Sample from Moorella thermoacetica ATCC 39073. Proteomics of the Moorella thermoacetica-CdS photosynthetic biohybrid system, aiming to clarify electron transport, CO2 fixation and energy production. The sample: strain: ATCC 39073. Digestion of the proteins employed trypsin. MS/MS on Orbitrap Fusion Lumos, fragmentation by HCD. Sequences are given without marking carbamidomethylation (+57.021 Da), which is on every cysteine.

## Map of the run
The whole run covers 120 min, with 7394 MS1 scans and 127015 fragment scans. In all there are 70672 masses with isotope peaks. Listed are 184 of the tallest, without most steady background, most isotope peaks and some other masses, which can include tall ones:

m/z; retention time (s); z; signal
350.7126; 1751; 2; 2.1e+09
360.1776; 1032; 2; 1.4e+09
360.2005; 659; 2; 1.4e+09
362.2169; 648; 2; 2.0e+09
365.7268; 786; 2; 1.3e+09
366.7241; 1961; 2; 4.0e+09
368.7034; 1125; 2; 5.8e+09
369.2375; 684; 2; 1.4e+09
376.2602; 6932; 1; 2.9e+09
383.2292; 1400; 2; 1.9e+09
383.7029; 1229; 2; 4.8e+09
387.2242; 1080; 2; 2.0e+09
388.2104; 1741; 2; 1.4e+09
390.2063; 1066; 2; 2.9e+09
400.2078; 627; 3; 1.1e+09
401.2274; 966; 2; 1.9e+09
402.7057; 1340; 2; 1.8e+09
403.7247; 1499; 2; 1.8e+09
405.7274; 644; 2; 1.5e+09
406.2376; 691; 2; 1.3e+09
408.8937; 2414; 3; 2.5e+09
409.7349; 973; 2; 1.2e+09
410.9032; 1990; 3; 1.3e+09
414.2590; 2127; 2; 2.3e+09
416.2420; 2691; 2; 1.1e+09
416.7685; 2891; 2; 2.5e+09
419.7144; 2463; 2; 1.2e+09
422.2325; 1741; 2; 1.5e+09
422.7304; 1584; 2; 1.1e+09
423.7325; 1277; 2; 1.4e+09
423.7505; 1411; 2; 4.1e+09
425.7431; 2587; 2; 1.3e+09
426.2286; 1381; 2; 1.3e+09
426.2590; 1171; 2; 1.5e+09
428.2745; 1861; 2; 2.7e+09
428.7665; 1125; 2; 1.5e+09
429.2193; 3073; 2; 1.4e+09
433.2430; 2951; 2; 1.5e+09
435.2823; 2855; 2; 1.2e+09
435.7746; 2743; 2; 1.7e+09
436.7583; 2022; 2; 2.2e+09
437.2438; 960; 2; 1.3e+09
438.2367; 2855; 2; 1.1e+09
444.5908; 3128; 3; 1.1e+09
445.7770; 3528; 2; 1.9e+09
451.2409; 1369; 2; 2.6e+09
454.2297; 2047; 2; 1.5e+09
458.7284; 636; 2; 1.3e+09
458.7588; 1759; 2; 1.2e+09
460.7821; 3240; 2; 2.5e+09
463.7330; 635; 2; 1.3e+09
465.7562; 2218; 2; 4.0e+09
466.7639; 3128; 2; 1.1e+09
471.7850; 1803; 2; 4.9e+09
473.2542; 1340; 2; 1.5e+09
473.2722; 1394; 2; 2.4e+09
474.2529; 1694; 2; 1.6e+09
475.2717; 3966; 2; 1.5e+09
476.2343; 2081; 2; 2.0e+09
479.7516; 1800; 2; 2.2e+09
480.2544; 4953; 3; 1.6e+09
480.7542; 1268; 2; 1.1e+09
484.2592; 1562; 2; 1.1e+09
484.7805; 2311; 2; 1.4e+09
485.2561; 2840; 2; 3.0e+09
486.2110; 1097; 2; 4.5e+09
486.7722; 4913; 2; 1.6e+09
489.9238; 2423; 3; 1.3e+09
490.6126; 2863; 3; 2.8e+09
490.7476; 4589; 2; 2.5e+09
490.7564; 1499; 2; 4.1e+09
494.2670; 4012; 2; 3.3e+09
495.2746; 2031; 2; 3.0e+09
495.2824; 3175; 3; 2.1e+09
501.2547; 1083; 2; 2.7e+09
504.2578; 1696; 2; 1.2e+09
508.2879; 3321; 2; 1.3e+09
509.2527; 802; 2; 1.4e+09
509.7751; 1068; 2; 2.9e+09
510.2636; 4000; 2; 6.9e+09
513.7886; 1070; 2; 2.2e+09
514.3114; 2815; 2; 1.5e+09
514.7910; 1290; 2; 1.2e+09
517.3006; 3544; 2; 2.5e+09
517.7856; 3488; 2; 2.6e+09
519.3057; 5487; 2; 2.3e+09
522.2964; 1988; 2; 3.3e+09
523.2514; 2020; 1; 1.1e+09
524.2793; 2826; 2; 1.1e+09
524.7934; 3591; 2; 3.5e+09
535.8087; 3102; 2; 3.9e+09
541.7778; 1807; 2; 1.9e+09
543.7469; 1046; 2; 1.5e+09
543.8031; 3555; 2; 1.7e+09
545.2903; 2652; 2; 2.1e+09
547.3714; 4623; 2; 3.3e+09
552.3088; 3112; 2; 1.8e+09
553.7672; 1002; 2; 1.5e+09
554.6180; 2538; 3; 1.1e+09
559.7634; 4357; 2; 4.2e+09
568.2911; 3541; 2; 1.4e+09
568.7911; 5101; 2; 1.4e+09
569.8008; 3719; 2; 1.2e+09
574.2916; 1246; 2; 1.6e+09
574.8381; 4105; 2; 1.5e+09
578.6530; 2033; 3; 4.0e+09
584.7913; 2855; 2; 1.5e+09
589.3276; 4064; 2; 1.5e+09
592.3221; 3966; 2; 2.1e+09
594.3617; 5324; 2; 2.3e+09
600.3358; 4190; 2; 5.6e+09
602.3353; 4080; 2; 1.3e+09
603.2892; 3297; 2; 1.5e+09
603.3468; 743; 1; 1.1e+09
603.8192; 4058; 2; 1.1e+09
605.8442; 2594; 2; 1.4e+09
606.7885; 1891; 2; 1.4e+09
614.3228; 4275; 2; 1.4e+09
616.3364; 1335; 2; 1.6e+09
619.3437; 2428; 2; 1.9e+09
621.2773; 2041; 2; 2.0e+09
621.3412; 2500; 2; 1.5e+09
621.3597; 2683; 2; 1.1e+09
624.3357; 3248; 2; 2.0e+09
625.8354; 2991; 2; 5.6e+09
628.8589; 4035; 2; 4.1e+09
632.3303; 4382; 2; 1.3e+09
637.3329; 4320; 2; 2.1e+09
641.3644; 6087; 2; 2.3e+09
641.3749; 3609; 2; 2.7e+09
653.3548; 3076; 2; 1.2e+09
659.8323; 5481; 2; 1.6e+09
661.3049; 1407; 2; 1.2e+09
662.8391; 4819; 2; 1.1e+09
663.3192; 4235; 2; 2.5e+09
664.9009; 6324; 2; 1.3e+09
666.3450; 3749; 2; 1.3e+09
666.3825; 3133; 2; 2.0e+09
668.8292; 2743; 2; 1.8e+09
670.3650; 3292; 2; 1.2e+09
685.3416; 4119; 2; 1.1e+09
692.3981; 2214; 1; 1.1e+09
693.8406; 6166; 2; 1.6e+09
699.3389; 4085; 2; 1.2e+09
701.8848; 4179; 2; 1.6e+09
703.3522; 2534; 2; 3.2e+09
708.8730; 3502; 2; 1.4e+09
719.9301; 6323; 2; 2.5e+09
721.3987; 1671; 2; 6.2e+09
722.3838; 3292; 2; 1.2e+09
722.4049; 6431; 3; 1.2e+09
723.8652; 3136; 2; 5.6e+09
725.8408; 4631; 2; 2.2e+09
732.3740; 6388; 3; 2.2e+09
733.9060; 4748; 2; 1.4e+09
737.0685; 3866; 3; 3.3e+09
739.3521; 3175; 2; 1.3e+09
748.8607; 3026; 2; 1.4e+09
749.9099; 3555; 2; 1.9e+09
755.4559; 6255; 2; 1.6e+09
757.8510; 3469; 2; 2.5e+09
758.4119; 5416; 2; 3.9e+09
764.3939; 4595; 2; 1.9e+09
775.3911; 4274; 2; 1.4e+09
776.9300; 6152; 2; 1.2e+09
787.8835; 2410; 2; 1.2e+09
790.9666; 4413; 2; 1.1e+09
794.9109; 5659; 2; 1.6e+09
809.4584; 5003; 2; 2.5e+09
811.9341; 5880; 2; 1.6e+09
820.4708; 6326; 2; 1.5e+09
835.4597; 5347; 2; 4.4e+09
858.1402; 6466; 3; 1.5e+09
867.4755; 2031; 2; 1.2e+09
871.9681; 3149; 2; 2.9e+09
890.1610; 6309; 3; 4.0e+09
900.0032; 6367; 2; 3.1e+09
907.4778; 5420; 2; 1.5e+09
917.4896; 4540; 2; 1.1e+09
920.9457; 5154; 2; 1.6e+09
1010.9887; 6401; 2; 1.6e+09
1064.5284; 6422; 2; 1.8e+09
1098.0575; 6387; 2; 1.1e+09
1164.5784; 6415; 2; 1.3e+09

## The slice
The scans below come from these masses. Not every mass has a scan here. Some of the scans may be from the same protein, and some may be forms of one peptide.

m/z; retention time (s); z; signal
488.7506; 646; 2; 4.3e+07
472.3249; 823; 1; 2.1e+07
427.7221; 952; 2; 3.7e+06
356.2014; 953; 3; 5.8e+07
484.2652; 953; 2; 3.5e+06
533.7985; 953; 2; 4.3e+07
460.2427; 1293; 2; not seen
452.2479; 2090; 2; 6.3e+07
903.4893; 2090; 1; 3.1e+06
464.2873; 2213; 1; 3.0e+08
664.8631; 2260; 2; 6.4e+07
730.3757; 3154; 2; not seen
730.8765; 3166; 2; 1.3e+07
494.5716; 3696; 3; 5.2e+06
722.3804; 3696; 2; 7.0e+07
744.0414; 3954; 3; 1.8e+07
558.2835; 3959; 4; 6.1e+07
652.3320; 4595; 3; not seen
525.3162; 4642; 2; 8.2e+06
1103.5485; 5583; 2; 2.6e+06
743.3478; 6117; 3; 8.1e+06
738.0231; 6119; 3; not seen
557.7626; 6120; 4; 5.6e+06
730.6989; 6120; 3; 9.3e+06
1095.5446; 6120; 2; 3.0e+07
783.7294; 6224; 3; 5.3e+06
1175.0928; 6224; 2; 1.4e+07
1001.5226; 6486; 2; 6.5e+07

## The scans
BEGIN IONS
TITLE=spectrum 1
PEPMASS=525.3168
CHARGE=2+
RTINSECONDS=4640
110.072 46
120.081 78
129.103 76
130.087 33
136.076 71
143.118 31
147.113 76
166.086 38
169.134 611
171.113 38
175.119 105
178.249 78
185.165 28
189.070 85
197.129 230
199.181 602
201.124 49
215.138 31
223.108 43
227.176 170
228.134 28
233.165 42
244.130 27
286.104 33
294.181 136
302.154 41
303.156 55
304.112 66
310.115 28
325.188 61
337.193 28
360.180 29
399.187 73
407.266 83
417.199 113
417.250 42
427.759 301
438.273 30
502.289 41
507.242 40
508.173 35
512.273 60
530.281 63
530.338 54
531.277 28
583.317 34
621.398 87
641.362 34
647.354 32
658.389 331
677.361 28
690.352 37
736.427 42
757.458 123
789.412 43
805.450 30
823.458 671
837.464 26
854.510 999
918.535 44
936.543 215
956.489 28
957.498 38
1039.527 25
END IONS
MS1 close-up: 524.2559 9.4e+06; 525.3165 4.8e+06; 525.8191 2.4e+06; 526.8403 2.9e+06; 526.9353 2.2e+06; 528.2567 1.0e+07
Matched peaks:
120.081  imm F
129.103  y1-H2O
130.087  y1-NH3
147.113  y1
199.181  a2
227.176  b2
286.104  int. SDT-H2O
294.181  y2
304.112  int. SDT
407.266  y3
417.199  int. LSDT
502.289  a5
512.273  b5-H2O
530.281  b5
621.398  y5
736.427  y6
805.450  y7-H2O
823.458  y7
918.535  y8-H2O
936.543  y8
Ranked matches:
- ILSDTLLFK: 0.99
From: inorganic diphosphatase (Moth_2414, Q2RFU3)

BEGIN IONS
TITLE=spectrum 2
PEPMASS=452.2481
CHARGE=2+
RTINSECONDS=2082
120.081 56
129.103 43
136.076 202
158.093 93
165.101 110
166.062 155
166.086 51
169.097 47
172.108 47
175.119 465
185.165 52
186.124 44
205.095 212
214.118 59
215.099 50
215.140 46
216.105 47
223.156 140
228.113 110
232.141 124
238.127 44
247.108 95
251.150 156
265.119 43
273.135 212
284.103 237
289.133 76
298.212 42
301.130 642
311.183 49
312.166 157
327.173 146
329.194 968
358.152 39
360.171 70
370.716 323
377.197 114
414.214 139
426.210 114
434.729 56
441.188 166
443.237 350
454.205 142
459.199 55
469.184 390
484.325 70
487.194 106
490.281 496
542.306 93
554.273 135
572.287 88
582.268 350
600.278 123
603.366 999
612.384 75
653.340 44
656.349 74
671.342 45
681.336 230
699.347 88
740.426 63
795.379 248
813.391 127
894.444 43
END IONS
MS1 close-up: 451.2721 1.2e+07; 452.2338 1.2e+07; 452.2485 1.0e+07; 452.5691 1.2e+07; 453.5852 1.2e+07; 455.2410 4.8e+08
Matched peaks:
136.076  imm Y
158.093  y1-NH3
175.119  y1
223.156  int. HL-CO
251.150  int. HL
273.135  a2
289.133  y2-NH3
298.212  int. LLA
301.130  b2
360.171  y3-NH3
370.716  y6^2
377.197  y3
414.214  b3
443.237  p-H2O^2
490.281  y4
603.366  y5
740.426  y6
Ranked matches:
- YHLLAMR: 0.99
From: inorganic diphosphatase (Moth_2414, Q2RFU3)
Another precursor seems to contribute: EGYHLVNVNPGR, 3+, precursor 452.23. Ions: y2 232.141, y3 329.194, b4 487.194, y5 542.306, b5 600.278, y6 656.349, b6 699.347, b7 813.391

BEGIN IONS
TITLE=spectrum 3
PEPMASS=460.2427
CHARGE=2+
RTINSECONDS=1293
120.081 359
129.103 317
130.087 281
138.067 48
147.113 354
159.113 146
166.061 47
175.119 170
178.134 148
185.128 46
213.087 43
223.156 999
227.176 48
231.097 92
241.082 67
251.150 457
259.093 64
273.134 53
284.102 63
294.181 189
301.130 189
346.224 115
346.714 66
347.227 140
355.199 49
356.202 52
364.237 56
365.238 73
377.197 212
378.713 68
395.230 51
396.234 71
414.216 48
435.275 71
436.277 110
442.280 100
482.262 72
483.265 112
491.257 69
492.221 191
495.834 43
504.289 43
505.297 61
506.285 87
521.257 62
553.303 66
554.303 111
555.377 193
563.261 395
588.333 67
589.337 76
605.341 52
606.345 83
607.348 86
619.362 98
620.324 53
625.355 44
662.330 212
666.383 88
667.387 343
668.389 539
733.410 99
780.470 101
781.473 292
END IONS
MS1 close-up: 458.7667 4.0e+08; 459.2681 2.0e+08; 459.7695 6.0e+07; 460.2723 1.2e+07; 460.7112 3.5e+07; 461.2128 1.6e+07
Against scan 2, the neutral mass is about 15.99 Da heavier. Shared peaks include scan 2's b2, b3 and y1. Shifted by that mass, divided by the ion's charge: that scan's y5 to 619.362, y6^2 to 378.713.
Matched peaks:
175.119  y1
273.134  a2
301.130  b2
346.714  y6-CH4SO^2
378.713  y6^2
414.216  b3
442.280  y4-CH4SO
619.362  y5
Ranked matches:
- YHLLAM(ox)R: 0.90
From: inorganic diphosphatase (Moth_2414, Q2RFU3)
Another precursor seems to contribute: EEVADMAR, 2+, precursor 460.71. Ions: b2 259.093, y3 377.197, y4 492.221, y5 563.261, y6 662.330

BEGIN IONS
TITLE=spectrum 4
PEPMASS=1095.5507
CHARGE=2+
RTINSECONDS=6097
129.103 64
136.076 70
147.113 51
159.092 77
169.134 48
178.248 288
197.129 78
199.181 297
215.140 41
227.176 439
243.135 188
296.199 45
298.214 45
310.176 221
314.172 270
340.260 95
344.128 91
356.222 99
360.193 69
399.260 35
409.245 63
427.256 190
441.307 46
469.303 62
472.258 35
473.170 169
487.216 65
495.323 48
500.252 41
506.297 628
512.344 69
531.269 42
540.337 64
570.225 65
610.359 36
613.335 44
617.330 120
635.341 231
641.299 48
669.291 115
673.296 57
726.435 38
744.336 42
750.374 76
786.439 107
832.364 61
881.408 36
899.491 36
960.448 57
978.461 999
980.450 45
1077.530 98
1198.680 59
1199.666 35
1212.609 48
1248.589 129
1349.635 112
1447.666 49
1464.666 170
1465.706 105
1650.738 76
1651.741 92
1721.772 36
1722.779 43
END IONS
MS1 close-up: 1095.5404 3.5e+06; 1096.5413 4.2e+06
Matched peaks:
129.103  y1-H2O
136.076  imm Y
147.113  y1
159.092  imm W
169.134  int. VP-CO
197.129  int. VP
199.181  a2
215.140  int. LE-CO
227.176  b2
243.135  int. LE
310.176  y2
314.172  int. LEA
340.260  b3
344.128  int. PMD
360.193  int. PVY
409.245  y3
427.256  int. LLEA
441.307  a4
469.303  b4
473.170  int. PMDE
500.252  int. LEAW
506.297  y4
512.344  a5
540.337  b5
570.225  int. PMDEP
617.330  y5-H2O
635.341  y5
669.291  int. PMDEPV
750.374  y6
881.408  y7
960.448  y8-H2O
978.461  y8
1077.530  y9
1248.589  y11
1349.635  y12
1464.666  y13
1650.738  y14
1651.741  y14 M+1
1721.772  y15
1722.779  y15 M+1
Ranked matches:
- LLLEAWDTGNVPMDEPVYK: 0.90
From: inorganic diphosphatase (Moth_2414, Q2RFU3)

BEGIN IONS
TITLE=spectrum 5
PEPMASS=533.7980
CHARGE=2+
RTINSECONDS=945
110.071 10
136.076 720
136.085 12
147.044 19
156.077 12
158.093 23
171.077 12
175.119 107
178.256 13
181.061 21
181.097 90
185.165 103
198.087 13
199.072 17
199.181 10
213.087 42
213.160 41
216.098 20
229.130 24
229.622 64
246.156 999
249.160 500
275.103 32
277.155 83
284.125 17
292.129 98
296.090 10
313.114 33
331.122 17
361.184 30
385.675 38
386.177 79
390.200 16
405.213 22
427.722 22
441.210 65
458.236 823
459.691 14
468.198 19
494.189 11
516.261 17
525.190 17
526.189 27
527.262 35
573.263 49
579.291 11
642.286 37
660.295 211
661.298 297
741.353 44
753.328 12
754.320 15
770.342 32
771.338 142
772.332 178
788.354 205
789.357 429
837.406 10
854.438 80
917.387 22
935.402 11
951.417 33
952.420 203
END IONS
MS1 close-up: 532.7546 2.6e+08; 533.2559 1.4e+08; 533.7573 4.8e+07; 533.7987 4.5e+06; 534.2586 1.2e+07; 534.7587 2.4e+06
Matched peaks:
110.071  imm H
185.165  a2
213.160  b2
390.200  y3
427.722  y7^2
527.262  y4
642.286  y5
741.353  y6
837.406  y7-NH3
854.438  y7
Ranked matches:
- VILVDHNEK: 0.90
From: inorganic diphosphatase (Moth_2414, Q2RFU3)
Another precursor seems to contribute: IYQSDPDAR, 2+, precursor 532.75. Ions: y1 175.119, y2 246.156, b2 277.155, y3 361.184, b3 405.213, y4 458.236, y5 573.263, y6 660.295, y7 788.354, y8 951.417

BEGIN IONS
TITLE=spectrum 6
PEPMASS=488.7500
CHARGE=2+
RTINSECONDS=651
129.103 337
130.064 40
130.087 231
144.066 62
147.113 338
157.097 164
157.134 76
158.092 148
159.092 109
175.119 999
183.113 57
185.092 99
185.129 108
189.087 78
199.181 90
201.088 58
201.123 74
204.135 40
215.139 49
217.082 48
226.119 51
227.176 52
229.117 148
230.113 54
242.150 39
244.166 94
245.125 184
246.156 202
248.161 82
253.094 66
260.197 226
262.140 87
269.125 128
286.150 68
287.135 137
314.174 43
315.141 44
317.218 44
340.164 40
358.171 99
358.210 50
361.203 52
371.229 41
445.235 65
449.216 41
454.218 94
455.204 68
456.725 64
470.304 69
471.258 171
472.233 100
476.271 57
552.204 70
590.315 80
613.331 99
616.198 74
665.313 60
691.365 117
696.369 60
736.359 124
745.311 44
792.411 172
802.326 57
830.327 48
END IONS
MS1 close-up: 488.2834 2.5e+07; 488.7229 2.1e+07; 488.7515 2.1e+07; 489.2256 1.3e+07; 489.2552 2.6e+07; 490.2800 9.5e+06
Matched peaks:
129.103  y1-H2O
130.087  y1-NH3
147.113  y1
157.097  a2
185.092  b2
262.140  y2
445.235  y8^2
471.258  y4-H2O
590.315  y5
691.365  y6
792.411  y7
Ranked matches:
- SPTTTQVDK: 0.98
From: inorganic diphosphatase (Moth_2414, Q2RFU3)

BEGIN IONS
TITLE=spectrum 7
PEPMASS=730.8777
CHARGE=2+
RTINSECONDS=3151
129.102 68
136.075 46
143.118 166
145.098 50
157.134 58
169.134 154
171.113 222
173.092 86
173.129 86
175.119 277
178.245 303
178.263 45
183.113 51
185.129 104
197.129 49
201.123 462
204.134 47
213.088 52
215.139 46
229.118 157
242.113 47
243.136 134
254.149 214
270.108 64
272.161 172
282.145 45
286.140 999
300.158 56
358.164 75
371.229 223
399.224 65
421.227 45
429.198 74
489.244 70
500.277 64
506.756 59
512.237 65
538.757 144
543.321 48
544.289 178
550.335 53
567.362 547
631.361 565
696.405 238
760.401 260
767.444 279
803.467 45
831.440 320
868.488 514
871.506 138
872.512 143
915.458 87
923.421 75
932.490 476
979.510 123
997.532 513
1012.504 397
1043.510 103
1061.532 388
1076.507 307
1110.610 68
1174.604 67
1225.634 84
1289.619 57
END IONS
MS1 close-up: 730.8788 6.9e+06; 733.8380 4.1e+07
Matched peaks:
143.118  a2
171.113  b2
175.119  y1
286.140  b3
300.158  int. ADI
358.164  int. DIE
371.229  a4
399.224  b4
421.227  y3
429.198  int. ADIE
567.362  y5-CH4SO
631.361  y5
696.405  y6-CH4SO
760.401  y6
767.444  y7-CH4SO
831.440  y7
868.488  y8-CH4SO
915.458  y8-NH3
932.490  y8
997.532  y9-CH4SO
1061.532  y9
1110.610  y10-CH4SO
Ranked matches:
- VADIETAEPIM(ox)VR via the M+1 peak: 0.99
From: inorganic diphosphatase (Moth_2414, Q2RFU3)

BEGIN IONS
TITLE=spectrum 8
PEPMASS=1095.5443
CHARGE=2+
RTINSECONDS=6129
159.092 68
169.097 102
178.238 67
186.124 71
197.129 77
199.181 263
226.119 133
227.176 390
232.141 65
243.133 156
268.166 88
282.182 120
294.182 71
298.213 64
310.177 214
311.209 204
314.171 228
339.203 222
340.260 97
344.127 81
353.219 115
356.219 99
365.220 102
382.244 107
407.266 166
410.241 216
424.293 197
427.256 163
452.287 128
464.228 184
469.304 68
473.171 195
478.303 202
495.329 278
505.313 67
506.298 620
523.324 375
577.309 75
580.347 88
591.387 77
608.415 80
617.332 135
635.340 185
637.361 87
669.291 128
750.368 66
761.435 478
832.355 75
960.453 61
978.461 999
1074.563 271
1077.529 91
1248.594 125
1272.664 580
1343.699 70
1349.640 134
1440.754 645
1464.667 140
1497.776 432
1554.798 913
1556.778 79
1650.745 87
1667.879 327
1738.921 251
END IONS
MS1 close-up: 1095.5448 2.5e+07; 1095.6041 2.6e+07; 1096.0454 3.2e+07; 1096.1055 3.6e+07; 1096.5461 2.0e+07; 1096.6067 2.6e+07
The same precursor as scan 4. Shared peaks include scan 4's y5, y6, y8, y9, y11, y12, y13 and y14.
Matched peaks:
159.092  imm W
199.181  a2
227.176  b2
310.177  y2
314.171  int. LEA
340.260  b3
344.127  int. PMD
356.219  int. LLE
427.256  int. LLEA
469.304  b4
473.171  int. PMDE
506.298  y4
617.332  y5-H2O
635.340  y5
669.291  int. PMDEPV
750.368  y6
960.453  y8-H2O
978.461  y8
1077.529  y9
1248.594  y11
1349.640  y12
1464.667  y13
1650.745  y14
Ranked matches:
- LLLEAWDTGNVPMDEPVYK: 0.99
From: inorganic diphosphatase (Moth_2414, Q2RFU3)
Another precursor seems to contribute: LGPALALGGPAPTPTDALITMGR, 2+, precursor 1095.60. Ions: y2 232.141, b3 268.166, b4 339.203, b5 452.287, y4 464.228, b6 523.324, y7 761.435, y10 1074.563, y12 1272.664, y13 1343.699, y14 1440.754, y15 1497.776, y16 1554.798, y17 1667.879, y18 1738.921

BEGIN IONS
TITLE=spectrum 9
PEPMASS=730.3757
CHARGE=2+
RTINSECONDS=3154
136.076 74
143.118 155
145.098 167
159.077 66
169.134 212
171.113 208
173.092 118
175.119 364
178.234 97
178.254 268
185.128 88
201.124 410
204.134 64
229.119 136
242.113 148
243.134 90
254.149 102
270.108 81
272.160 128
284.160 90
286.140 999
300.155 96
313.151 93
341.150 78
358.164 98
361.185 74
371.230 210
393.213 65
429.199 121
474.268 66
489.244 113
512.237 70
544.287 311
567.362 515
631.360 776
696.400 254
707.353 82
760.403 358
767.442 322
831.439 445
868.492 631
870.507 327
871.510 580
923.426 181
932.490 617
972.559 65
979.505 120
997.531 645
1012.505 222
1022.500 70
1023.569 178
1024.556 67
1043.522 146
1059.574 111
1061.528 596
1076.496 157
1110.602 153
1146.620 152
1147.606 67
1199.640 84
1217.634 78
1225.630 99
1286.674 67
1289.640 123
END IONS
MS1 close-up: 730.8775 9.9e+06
Matched peaks:
143.118  a2
171.113  b2
175.119  y1
286.140  b3
300.155  int. ADI
358.164  int. DIE
429.199  int. ADIE
567.362  y5-CH4SO
631.360  y5
696.400  y6-CH4SO
760.403  y6
767.442  y7-CH4SO
831.439  y7
868.492  y8-CH4SO
932.490  y8
997.531  y9-CH4SO
1043.522  y9-H2O
1061.528  y9
1289.640  y11
Ranked matches:
- VADIETAEPIM(ox)VR: 0.99
From: inorganic diphosphatase (Moth_2414, Q2RFU3)

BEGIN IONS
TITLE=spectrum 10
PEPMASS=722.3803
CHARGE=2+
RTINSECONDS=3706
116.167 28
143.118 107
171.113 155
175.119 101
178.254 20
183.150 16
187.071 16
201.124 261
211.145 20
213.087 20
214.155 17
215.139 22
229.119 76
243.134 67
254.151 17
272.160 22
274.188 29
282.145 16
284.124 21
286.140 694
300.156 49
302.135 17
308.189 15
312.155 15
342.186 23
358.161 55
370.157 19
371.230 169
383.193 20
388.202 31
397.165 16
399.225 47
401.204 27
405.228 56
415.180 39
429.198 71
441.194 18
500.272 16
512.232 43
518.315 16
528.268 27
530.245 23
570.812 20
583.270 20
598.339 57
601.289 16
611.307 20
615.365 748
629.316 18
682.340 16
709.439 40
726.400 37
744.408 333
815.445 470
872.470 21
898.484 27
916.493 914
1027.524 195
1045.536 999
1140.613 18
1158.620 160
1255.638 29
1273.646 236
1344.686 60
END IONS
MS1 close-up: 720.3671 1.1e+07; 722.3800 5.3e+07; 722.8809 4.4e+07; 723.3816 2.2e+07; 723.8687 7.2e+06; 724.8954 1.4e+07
Against scan 9, this peptide measures about 15.99 Da lighter. Shared peaks include that scan's b2, b3 and y1. Shifted by that mass: scan 9's y5 to 615.365, y6 to 744.408, y7 to 815.445, y8 to 916.493, y9 to 1045.536.
Matched peaks:
143.118  a2
171.113  b2
175.119  y1
183.150  int. PI-CO
187.071  int. AD
201.124  int. DI-CO
211.145  int. PI
215.139  int. IE-CO
229.119  int. DI
243.134  int. IE
274.188  y2
284.124  int. ETA-H2O
286.140  b3
300.156  int. ADI
302.135  int. ETA
342.186  int. PIM
358.161  int. DIE
371.230  a4
388.202  y3-NH3
399.225  b4
405.228  y3
429.198  int. ADIE
500.272  a5
518.315  y4
528.268  b5
570.812  y10-H2O^2
598.339  y5-NH3
611.307  b6-H2O
615.365  y5
629.316  b6
682.340  b7-H2O
726.400  y6-H2O
744.408  y6
815.445  y7
898.484  y8-H2O
916.493  y8
1027.524  y9-H2O
1045.536  y9
1140.613  y10-H2O
1158.620  y10
1255.638  y11-H2O
1273.646  y11
1344.686  y12
Ranked matches:
- VADIETAEPIMVR: 0.99
From: inorganic diphosphatase (Moth_2414, Q2RFU3)

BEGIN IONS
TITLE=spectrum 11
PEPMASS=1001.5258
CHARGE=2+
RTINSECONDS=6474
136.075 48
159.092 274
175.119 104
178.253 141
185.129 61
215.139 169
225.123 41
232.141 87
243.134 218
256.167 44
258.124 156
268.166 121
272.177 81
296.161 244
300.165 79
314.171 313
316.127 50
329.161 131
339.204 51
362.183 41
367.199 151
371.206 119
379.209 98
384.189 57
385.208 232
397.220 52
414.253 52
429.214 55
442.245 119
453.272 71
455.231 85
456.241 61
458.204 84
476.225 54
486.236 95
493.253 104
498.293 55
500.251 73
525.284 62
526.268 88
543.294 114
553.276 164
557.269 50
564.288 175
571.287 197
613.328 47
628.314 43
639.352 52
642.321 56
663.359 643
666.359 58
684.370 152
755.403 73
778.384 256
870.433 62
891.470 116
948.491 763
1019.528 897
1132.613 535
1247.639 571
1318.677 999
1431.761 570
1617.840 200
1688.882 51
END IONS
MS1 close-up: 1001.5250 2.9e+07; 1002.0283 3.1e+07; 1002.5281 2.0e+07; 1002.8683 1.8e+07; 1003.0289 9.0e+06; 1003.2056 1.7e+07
Matched peaks:
159.092  imm W
175.119  y1
185.129  int. LA
215.139  a2
225.123  b2-H2O
232.141  y2
243.134  b2
256.167  int. LAA
258.124  int. AW
296.161  b3-H2O
314.171  b3
329.161  int. AAW
362.183  y3-NH3
367.199  b4-H2O
371.206  int. AWL
379.209  y3
385.208  b4
442.245  int. LAAW
476.225  y4-NH3
486.236  int. WLAD
493.253  y4
543.294  a5
553.276  b5-H2O
564.288  y5
571.287  b5
663.359  y6
666.359  b6-H2O
684.370  b6
755.403  b7
778.384  y7
870.433  b8
891.470  y8
948.491  y9
1019.528  y10
1132.613  y11
1247.639  y12
1318.677  y13
1431.761  y14
1617.840  y15
1688.882  y16
Ranked matches:
- ELAAWLADIAGLDVANFGR: 0.99
From: inorganic diphosphatase (Moth_2414, Q2RFU3)

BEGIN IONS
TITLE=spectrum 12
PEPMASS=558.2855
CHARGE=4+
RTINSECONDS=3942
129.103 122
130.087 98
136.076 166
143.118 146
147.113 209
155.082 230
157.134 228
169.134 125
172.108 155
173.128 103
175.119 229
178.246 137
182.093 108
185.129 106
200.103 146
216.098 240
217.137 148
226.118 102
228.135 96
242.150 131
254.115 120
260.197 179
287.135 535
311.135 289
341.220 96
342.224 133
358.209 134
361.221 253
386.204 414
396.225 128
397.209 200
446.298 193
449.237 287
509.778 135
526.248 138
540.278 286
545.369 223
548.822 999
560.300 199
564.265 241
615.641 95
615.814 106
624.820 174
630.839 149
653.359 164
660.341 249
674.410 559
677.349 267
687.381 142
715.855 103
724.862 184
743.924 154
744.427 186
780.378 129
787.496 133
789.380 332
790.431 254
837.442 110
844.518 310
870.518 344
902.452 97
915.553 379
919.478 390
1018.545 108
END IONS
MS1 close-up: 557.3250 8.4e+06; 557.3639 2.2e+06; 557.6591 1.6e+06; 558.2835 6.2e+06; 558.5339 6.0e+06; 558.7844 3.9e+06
Matched peaks:
175.119  y1
216.098  b2
287.135  b3
358.209  a4
386.204  b4
396.225  int. QAVP
397.209  int. PGIE
449.237  y3
509.778  y8^2
526.248  int. PGIEE
540.278  b6
560.300  y9^2
564.265  y4
615.641  y16^3
615.814  y10-H2O^2
624.820  y10^2
653.359  b7
660.341  y11^2
677.349  y5
715.855  y12-H2O^2
724.862  y12^2
780.378  y13-H2O^2
789.380  y13^2
790.431  y6
902.452  y7-NH3
919.478  y7
1018.545  y8
Ranked matches:
- SQAVPGIEEAETVEIIDHHR: 0.99
From: inorganic diphosphatase (Moth_2414, Q2RFU3)

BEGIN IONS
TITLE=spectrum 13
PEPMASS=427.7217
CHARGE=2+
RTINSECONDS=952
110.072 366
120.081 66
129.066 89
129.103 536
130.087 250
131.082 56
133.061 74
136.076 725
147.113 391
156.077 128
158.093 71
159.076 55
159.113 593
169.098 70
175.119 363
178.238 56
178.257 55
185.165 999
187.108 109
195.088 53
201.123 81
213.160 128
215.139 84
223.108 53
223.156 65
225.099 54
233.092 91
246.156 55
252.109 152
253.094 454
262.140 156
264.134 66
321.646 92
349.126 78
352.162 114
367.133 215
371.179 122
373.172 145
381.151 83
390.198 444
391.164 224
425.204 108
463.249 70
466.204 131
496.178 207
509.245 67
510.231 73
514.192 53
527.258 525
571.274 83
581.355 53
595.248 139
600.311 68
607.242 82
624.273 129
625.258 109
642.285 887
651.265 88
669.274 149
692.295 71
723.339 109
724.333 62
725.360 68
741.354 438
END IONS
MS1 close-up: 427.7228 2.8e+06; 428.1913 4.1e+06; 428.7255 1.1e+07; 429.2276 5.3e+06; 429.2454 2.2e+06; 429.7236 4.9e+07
Compared with scan 5, the neutral mass is about 212.15 Da lighter. The two peak together, so the shorter may have broken off the longer in the ion source. Recurring here: scan 5's y3, y4, y5 and y6. Shifted by that mass, divided by the ion's charge: scan 5's y7^2 to 321.646 (y5^2 here).
Matched peaks:
110.072  imm H
129.103  y1-H2O
130.087  y1-NH3
147.113  y1
185.165  a2
213.160  b2
225.099  int. DH-CO
252.109  int. HN
253.094  int. DH
264.134  y4^2
321.646  y5^2
352.162  int. VDH
367.133  int. DHN
371.179  y6^2
373.172  y3-NH3
381.151  int. HNE
390.198  y3
466.204  int. VDHN
496.178  int. DHNE
509.245  y4-H2O
510.231  y4-NH3
527.258  y4
624.273  y5-H2O
625.258  y5-NH3
642.285  y5
723.339  y6-H2O
724.333  y6-NH3
741.354  y6
Ranked matches:
- LVDHNEK: 0.99
From: inorganic diphosphatase (Moth_2414, Q2RFU3)

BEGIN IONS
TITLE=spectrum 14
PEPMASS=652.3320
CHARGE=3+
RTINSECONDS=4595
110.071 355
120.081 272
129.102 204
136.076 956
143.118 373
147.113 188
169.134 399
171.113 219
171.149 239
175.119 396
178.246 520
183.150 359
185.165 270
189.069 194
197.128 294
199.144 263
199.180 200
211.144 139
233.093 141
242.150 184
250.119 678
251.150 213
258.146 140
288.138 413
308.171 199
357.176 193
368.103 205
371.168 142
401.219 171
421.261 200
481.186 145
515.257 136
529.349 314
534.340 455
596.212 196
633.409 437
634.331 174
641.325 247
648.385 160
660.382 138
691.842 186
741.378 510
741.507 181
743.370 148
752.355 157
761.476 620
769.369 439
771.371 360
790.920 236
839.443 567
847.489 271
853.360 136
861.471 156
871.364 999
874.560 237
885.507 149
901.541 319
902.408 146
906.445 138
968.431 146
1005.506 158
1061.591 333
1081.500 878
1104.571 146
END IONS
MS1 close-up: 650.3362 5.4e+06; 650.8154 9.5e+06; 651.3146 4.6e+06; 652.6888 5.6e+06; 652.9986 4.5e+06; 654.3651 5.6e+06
Matched peaks:
110.071  imm H
136.076  imm Y
175.119  y1
250.119  a2
529.349  y5
634.331  y11^2
691.842  y12^2
741.378  y13^2
741.507  y7
790.920  y14^2
839.443  y15^2
901.541  y8
Ranked matches:
- NYPVVDDNHCLVGLIAR: 0.99
From: inorganic diphosphatase (Moth_2414, Q2RFU3)

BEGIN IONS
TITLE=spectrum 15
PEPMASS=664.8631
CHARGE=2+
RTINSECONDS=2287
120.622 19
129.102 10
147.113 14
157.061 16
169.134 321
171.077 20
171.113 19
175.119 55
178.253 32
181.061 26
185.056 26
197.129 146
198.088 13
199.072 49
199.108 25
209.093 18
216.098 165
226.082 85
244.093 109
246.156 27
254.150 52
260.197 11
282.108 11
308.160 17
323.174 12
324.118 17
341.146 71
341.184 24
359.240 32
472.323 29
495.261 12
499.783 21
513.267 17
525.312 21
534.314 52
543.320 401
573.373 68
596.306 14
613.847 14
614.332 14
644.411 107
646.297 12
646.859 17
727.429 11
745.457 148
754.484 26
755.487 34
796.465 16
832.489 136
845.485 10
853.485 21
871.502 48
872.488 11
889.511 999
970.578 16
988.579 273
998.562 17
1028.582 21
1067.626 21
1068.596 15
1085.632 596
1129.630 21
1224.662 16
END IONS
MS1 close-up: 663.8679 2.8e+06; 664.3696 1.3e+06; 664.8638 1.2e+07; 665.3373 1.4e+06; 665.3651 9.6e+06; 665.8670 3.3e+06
Matched peaks:
169.134  int. PV-CO
175.119  y1
197.129  int. PV
216.098  a2
226.082  b2-H2O
244.093  b2
246.156  y2
254.150  int. PVG
324.118  b3-NH3
341.146  b3
341.184  int. PVGS
359.240  y3
472.323  y4
513.267  int. PVGSTA
534.314  y11-H2O^2
543.320  y11^2
573.373  y5
644.411  y6
745.457  y7
832.489  y8
871.502  y9-H2O
872.488  y9-NH3
889.511  y9
970.578  y10-H2O
988.579  y10
1067.626  y11-H2O
1068.596  y11-NH3
1085.632  y11
Ranked matches:
- NEPVGSTATIIAR: 0.99
From: inorganic diphosphatase (Moth_2414, Q2RFU3)

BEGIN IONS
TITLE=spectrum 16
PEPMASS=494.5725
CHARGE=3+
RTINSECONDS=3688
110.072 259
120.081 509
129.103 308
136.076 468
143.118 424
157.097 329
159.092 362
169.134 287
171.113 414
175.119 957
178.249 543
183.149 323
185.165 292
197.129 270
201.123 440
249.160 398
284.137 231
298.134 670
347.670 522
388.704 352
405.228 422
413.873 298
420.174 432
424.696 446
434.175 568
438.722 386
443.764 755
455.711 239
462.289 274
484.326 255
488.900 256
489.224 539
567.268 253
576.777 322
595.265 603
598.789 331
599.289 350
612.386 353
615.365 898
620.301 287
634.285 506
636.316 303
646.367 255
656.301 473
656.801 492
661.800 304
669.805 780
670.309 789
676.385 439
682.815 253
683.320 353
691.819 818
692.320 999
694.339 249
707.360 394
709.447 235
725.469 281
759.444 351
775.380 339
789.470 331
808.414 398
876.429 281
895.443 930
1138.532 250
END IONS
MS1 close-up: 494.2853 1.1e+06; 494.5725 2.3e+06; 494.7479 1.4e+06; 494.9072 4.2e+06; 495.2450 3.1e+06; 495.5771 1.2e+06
Against scan 10, this peptide measures about 37.95 Da heavier. Recurring here: that scan's b2, y1, y3 and y5.
Matched peaks:
143.118  a2
171.113  b2
175.119  y1
405.228  y3
488.900  p-NH3^3
598.789  y10^2
599.289  y10^2 M+1
615.365  y5
656.301  y11^2
656.801  y11^2 M+1
682.815  y12-H2O^2
683.320  y12-H2O^2 M+1
691.819  y12^2
692.320  y12^2 M+1
Ranked matches:
- VADIETAEPIMVR with a calcium ion in place of two protons (+37.947 Da) (unlocalised): 0.90
From: inorganic diphosphatase (Moth_2414, Q2RFU3)

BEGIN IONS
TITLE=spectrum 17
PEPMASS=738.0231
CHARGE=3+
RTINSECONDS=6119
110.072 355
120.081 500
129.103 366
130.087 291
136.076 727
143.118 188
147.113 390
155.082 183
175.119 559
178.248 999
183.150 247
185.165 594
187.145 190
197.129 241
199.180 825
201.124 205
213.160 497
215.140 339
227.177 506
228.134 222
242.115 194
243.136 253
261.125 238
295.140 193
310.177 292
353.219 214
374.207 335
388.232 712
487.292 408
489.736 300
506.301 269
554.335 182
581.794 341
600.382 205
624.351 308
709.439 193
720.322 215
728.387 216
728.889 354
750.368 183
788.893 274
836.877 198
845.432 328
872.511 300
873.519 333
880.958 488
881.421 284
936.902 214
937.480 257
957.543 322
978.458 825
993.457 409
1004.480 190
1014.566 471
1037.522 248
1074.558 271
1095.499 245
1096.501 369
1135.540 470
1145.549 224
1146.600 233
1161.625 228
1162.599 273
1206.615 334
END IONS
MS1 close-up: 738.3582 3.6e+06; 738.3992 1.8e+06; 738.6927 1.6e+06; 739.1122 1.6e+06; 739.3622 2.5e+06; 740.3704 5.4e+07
Against scan 4, the neutral mass is about 21.96 Da heavier. Recurring here: that scan's b2, y1, y2, y4, y6, y7 and y8.
Matched peaks:
129.103  y1-H2O
130.087  y1-NH3
136.076  imm Y
147.113  y1
199.180  a2
227.177  b2
310.177  y2
489.736  y8^2
506.301  y4
750.368  y6
836.877  y14^2
845.432  b7-H2O
881.421  y7
936.902  y16^2
978.458  y8
993.457  y17^2
1135.540  b10
Ranked matches:
- LLLEAWDTGNVPMDEPVYK + a sodium ion in place of a proton (+21.982 Da) (site open): 0.90
From: inorganic diphosphatase (Moth_2414, Q2RFU3)

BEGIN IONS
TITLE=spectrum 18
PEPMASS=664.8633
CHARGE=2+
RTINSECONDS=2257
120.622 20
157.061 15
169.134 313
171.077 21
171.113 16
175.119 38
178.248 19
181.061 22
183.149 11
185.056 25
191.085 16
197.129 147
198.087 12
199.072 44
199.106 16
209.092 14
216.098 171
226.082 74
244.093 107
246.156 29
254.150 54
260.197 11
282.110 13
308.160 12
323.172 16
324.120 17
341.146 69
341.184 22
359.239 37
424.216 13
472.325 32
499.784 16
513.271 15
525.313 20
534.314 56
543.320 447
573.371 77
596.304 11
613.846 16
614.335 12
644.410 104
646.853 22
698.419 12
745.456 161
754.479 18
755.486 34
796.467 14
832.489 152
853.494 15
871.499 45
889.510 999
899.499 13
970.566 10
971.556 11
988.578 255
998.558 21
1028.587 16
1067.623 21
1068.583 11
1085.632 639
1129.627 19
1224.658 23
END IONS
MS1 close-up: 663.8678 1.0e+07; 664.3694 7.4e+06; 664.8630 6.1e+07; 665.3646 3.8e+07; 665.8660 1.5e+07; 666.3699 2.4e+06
The same precursor as scan 15. The peaks in common include scan 15's y5, y6, y7, y8, y9, y10, y11 and y11^2.
Matched peaks:
169.134  int. PV-CO
175.119  y1
197.129  int. PV
216.098  a2
226.082  b2-H2O
244.093  b2
246.156  y2
254.150  int. PVG
324.120  b3-NH3
341.146  b3
341.184  int. PVGS
359.239  y3
472.325  y4
513.271  int. PVGSTA
534.314  y11-H2O^2
543.320  y11^2
573.371  y5
644.410  y6
745.456  y7
832.489  y8
871.499  y9-H2O
889.510  y9
970.566  y10-H2O
971.556  y10-NH3
988.578  y10
1067.623  y11-H2O
1085.632  y11
Ranked matches:
- NEPVGSTATIIAR: 0.99
From: inorganic diphosphatase (Moth_2414, Q2RFU3)

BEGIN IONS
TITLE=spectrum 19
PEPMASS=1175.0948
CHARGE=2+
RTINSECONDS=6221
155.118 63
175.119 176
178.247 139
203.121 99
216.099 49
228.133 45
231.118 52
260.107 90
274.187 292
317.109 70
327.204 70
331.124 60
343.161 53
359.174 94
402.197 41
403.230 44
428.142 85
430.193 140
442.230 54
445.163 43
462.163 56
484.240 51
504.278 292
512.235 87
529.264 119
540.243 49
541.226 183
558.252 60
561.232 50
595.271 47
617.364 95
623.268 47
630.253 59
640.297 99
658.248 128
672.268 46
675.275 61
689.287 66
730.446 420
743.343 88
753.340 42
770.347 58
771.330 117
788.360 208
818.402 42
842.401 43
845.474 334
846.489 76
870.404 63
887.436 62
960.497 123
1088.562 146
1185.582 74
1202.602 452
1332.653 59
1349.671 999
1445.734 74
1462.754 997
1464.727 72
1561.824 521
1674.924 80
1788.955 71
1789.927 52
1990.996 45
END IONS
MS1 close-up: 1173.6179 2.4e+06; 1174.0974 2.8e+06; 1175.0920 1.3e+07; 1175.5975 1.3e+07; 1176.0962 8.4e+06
Matched peaks:
175.119  y1
203.121  a2
216.099  int. QS
228.133  int. NL
231.118  b2
260.107  int. MQ
274.187  y2
317.109  int. SDN
327.204  int. NLV
331.124  int. QSD
343.161  int. DNL
359.174  b3
403.230  y3
430.193  int. SDNL
442.230  int. DNLV
462.163  int. MQSD
504.278  y4
561.232  b5
617.364  y5
658.248  b6-NH3
675.275  b6
730.446  y6
770.347  b7-H2O
771.330  b7-NH3
788.360  b7
845.474  y7
870.404  b8-NH3
887.436  b8
960.497  y8
1088.562  y9
1185.582  y10-NH3
1202.602  y10
1332.653  y11-NH3
1349.671  y11
1445.734  y12-NH3
1462.754  y12
1561.824  y13
1674.924  y14
1788.955  y15
1990.996  y17
Ranked matches:
- VMQSDNLVIFNQDDLITEVR: 0.99
From: inorganic diphosphatase (Moth_2414, Q2RFU3)

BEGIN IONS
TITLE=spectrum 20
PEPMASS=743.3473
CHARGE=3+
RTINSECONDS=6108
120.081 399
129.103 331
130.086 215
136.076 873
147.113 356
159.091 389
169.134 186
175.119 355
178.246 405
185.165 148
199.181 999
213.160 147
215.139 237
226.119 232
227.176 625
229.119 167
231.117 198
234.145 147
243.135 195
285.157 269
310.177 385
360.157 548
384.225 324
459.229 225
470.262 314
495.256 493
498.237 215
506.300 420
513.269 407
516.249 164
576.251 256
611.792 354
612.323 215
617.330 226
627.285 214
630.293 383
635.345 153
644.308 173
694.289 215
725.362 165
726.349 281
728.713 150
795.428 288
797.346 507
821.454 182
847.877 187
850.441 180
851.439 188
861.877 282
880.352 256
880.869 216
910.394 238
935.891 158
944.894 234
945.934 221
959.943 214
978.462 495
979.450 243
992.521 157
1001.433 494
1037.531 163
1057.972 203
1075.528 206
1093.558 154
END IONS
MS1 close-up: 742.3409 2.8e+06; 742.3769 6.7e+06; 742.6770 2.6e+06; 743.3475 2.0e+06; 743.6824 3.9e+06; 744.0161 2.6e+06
Against scan 4, the neutral mass is about 37.93 Da heavier. Shared peaks include that scan's b2, y1, y2, y4, y5 and y8.
Matched peaks:
129.103  y1-H2O
130.086  y1-NH3
136.076  imm Y
147.113  y1
159.091  imm W
199.181  a2
227.176  b2
310.177  y2
506.300  y4
617.330  y5-H2O
635.345  y5
935.891  y16-H2O^2
944.894  y16^2
978.462  y8
1001.433  y17^2
1057.972  y18^2
Ranked matches:
- LLLEAWDTGNVPMDEPVYK, carrying a calcium ion in place of two protons (+37.947 Da) at an undetermined site: 0.90
From: inorganic diphosphatase (Moth_2414, Q2RFU3)

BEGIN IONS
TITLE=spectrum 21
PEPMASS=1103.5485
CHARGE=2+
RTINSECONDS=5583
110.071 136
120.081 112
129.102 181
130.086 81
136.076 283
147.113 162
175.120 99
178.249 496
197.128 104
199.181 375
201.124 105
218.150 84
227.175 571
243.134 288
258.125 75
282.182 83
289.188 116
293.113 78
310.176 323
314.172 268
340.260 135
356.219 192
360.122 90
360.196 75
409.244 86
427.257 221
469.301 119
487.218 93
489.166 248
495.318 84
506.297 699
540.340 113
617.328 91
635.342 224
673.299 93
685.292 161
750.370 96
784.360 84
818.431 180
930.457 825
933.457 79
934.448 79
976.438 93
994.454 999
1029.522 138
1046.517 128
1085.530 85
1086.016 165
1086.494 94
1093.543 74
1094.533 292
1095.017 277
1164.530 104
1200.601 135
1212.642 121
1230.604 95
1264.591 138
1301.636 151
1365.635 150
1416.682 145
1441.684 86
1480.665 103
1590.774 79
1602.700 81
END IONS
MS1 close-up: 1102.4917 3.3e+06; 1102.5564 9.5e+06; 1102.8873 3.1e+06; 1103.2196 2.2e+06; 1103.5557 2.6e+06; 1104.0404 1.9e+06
Relative to scan 4, the neutral mass is about 16.00 Da heavier. Recurring here: that scan's b4, b5, y1, y2, y3, y4, y5 and y6. Moved by the same mass: that scan's y8 to 994.454, y11 to 1264.591, y12 to 1365.635, y13 to 1480.665.
Matched peaks:
129.102  y1-H2O
130.086  y1-NH3
136.076  imm Y
147.113  y1
197.128  int. VP
199.181  a2
227.175  b2
243.134  int. LE
258.125  int. AW
310.176  y2
314.172  int. LEA
340.260  b3
356.219  int. LLE
360.122  int. PM(ox)D
409.244  y3
427.257  int. LLEA
469.301  b4
489.166  int. PM(ox)DE
506.297  y4
540.340  b5
617.328  y5-H2O
635.342  y5
750.370  y6
930.457  y8-CH4SO
976.438  y8-H2O
994.454  y8
1029.522  y9-CH4SO
1094.533  p-H2O^2
1095.017  p-NH3^2
1264.591  y11
1301.636  y12-CH4SO
1365.635  y12
1480.665  y13
Ranked matches:
- LLLEAWDTGNVPM(ox)DEPVYK: 0.90
From: inorganic diphosphatase (Moth_2414, Q2RFU3)

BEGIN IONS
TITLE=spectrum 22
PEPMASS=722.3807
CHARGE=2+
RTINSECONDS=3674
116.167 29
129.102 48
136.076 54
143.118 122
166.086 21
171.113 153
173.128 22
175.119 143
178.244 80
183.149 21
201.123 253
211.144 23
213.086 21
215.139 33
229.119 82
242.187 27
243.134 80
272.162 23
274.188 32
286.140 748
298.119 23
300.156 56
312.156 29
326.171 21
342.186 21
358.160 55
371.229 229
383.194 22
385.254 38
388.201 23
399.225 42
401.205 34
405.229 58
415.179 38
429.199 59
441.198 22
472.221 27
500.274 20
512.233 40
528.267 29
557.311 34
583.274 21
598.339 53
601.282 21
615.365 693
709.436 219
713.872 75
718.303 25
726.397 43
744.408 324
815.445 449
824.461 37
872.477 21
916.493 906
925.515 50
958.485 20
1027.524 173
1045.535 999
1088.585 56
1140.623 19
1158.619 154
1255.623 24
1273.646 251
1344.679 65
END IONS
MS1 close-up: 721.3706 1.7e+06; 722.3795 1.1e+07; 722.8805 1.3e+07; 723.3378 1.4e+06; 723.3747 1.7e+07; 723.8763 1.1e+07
The same precursor as scan 10. Recurring here: that scan's y5, y6, y7, y8, y9, y10, y11 and y12.
Matched peaks:
143.118  a2
171.113  b2
175.119  y1
183.149  int. PI-CO
201.123  int. DI-CO
211.144  int. PI
215.139  int. IE-CO
229.119  int. DI
243.134  int. IE
274.188  y2
286.140  b3
300.156  int. ADI
342.186  int. PIM
358.160  int. DIE
371.229  a4
388.201  y3-NH3
399.225  b4
405.229  y3
429.199  int. ADIE
500.274  a5
528.267  b5
598.339  y5-NH3
615.365  y5
713.872  p-NH3^2
726.397  y6-H2O
744.408  y6
815.445  y7
916.493  y8
1027.524  y9-H2O
1045.535  y9
1158.619  y10
1273.646  y11
1344.679  y12
Ranked matches:
- VADIETAEPIMVR: 0.99
From: inorganic diphosphatase (Moth_2414, Q2RFU3)

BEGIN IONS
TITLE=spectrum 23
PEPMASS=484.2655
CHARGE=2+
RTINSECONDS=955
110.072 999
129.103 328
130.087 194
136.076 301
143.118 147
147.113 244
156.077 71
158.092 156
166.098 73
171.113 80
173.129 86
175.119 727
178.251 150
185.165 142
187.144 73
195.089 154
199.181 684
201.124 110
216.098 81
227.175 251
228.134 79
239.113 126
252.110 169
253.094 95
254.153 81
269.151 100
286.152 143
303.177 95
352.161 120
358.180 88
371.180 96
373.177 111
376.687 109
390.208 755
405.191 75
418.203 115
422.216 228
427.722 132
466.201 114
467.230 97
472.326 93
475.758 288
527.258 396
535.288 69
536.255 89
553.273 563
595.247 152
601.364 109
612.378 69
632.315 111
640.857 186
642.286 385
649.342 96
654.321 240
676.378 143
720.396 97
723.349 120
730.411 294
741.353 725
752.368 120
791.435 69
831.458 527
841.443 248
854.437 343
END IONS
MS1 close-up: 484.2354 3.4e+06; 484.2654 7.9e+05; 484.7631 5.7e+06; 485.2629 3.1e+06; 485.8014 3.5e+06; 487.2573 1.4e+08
Relative to scan 5, this peptide measures about 99.07 Da lighter. The two peak together, so the shorter may have broken off the longer in the ion source. Shared peaks include scan 5's y4, y5, y6, y7 and y7^2.
Matched peaks:
110.072  imm H
129.103  y1-H2O
130.087  y1-NH3
147.113  y1
199.181  a2
227.175  b2
352.161  int. VDH
371.180  y6^2
427.722  y7^2
466.201  int. VDHN
527.258  y4
642.286  y5
723.349  y6-H2O
741.353  y6
854.437  y7
Ranked matches:
- ILVDHNEK: 0.99
From: inorganic diphosphatase (Moth_2414, Q2RFU3)

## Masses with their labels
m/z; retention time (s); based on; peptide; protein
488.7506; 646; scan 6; SPTTTQVDK; inorganic diphosphatase (Q2RFU3)
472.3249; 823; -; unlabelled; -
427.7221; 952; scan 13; LVDHNEK; inorganic diphosphatase (Q2RFU3)
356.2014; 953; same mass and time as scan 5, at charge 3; VILVDHNEK; inorganic diphosphatase (Q2RFU3)
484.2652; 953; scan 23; ILVDHNEK; inorganic diphosphatase (Q2RFU3)
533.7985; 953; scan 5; VILVDHNEK; inorganic diphosphatase (Q2RFU3)
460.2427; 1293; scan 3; YHLLAM(ox)R; inorganic diphosphatase (Q2RFU3)
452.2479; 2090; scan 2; YHLLAMR; inorganic diphosphatase (Q2RFU3)
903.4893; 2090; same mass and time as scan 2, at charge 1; YHLLAMR; inorganic diphosphatase (Q2RFU3)
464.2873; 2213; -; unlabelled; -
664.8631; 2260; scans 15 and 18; NEPVGSTATIIAR; inorganic diphosphatase (Q2RFU3)
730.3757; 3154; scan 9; VADIETAEPIM(ox)VR; inorganic diphosphatase (Q2RFU3)
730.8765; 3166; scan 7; VADIETAEPIM(ox)VR via the M+1 peak; inorganic diphosphatase (Q2RFU3)
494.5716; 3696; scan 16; VADIETAEPIMVR and a calcium ion in place of two protons (+37.947 Da), position not fixed by the fragments; inorganic diphosphatase (Q2RFU3)
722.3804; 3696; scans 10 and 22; VADIETAEPIMVR; inorganic diphosphatase (Q2RFU3)
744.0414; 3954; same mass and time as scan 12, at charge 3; SQAVPGIEEAETVEIIDHHR; inorganic diphosphatase (Q2RFU3)
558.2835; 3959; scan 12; SQAVPGIEEAETVEIIDHHR; inorganic diphosphatase (Q2RFU3)
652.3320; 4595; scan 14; NYPVVDDNHCLVGLIAR; inorganic diphosphatase (Q2RFU3)
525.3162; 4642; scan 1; ILSDTLLFK; inorganic diphosphatase (Q2RFU3)
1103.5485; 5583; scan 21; LLLEAWDTGNVPM(ox)DEPVYK; inorganic diphosphatase (Q2RFU3)
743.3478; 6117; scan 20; LLLEAWDTGNVPMDEPVYK with a calcium ion in place of two protons (+37.947 Da); the site is not settled; inorganic diphosphatase (Q2RFU3)
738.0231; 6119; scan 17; LLLEAWDTGNVPMDEPVYK, carrying a sodium ion in place of a proton (+21.982 Da) at an undetermined site; inorganic diphosphatase (Q2RFU3)
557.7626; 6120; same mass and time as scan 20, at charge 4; LLLEAWDTGNVPMDEPVYK and a calcium ion in place of two protons (+37.947 Da), position not fixed by the fragments; inorganic diphosphatase (Q2RFU3)
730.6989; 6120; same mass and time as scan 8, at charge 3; LLLEAWDTGNVPMDEPVYK; inorganic diphosphatase (Q2RFU3)
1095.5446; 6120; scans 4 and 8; LLLEAWDTGNVPMDEPVYK; inorganic diphosphatase (Q2RFU3)
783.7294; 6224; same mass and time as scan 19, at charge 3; VMQSDNLVIFNQDDLITEVR; inorganic diphosphatase (Q2RFU3)
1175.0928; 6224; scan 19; VMQSDNLVIFNQDDLITEVR; inorganic diphosphatase (Q2RFU3)
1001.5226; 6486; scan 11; ELAAWLADIAGLDVANFGR; inorganic diphosphatase (Q2RFU3)

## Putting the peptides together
- Scans 1, 2, 3, 4, 5, 6, 7, 8, 9, 10, 11, 12, 13, 14, 15, 16, 17, 18, 19, 20, 21, 22 and 23: 13 peptides of inorganic diphosphatase (Moth_2414, Q2RFU3). These scans cover residues 123-161, 171-194, 198-252 and 273-309 of its 436 residues.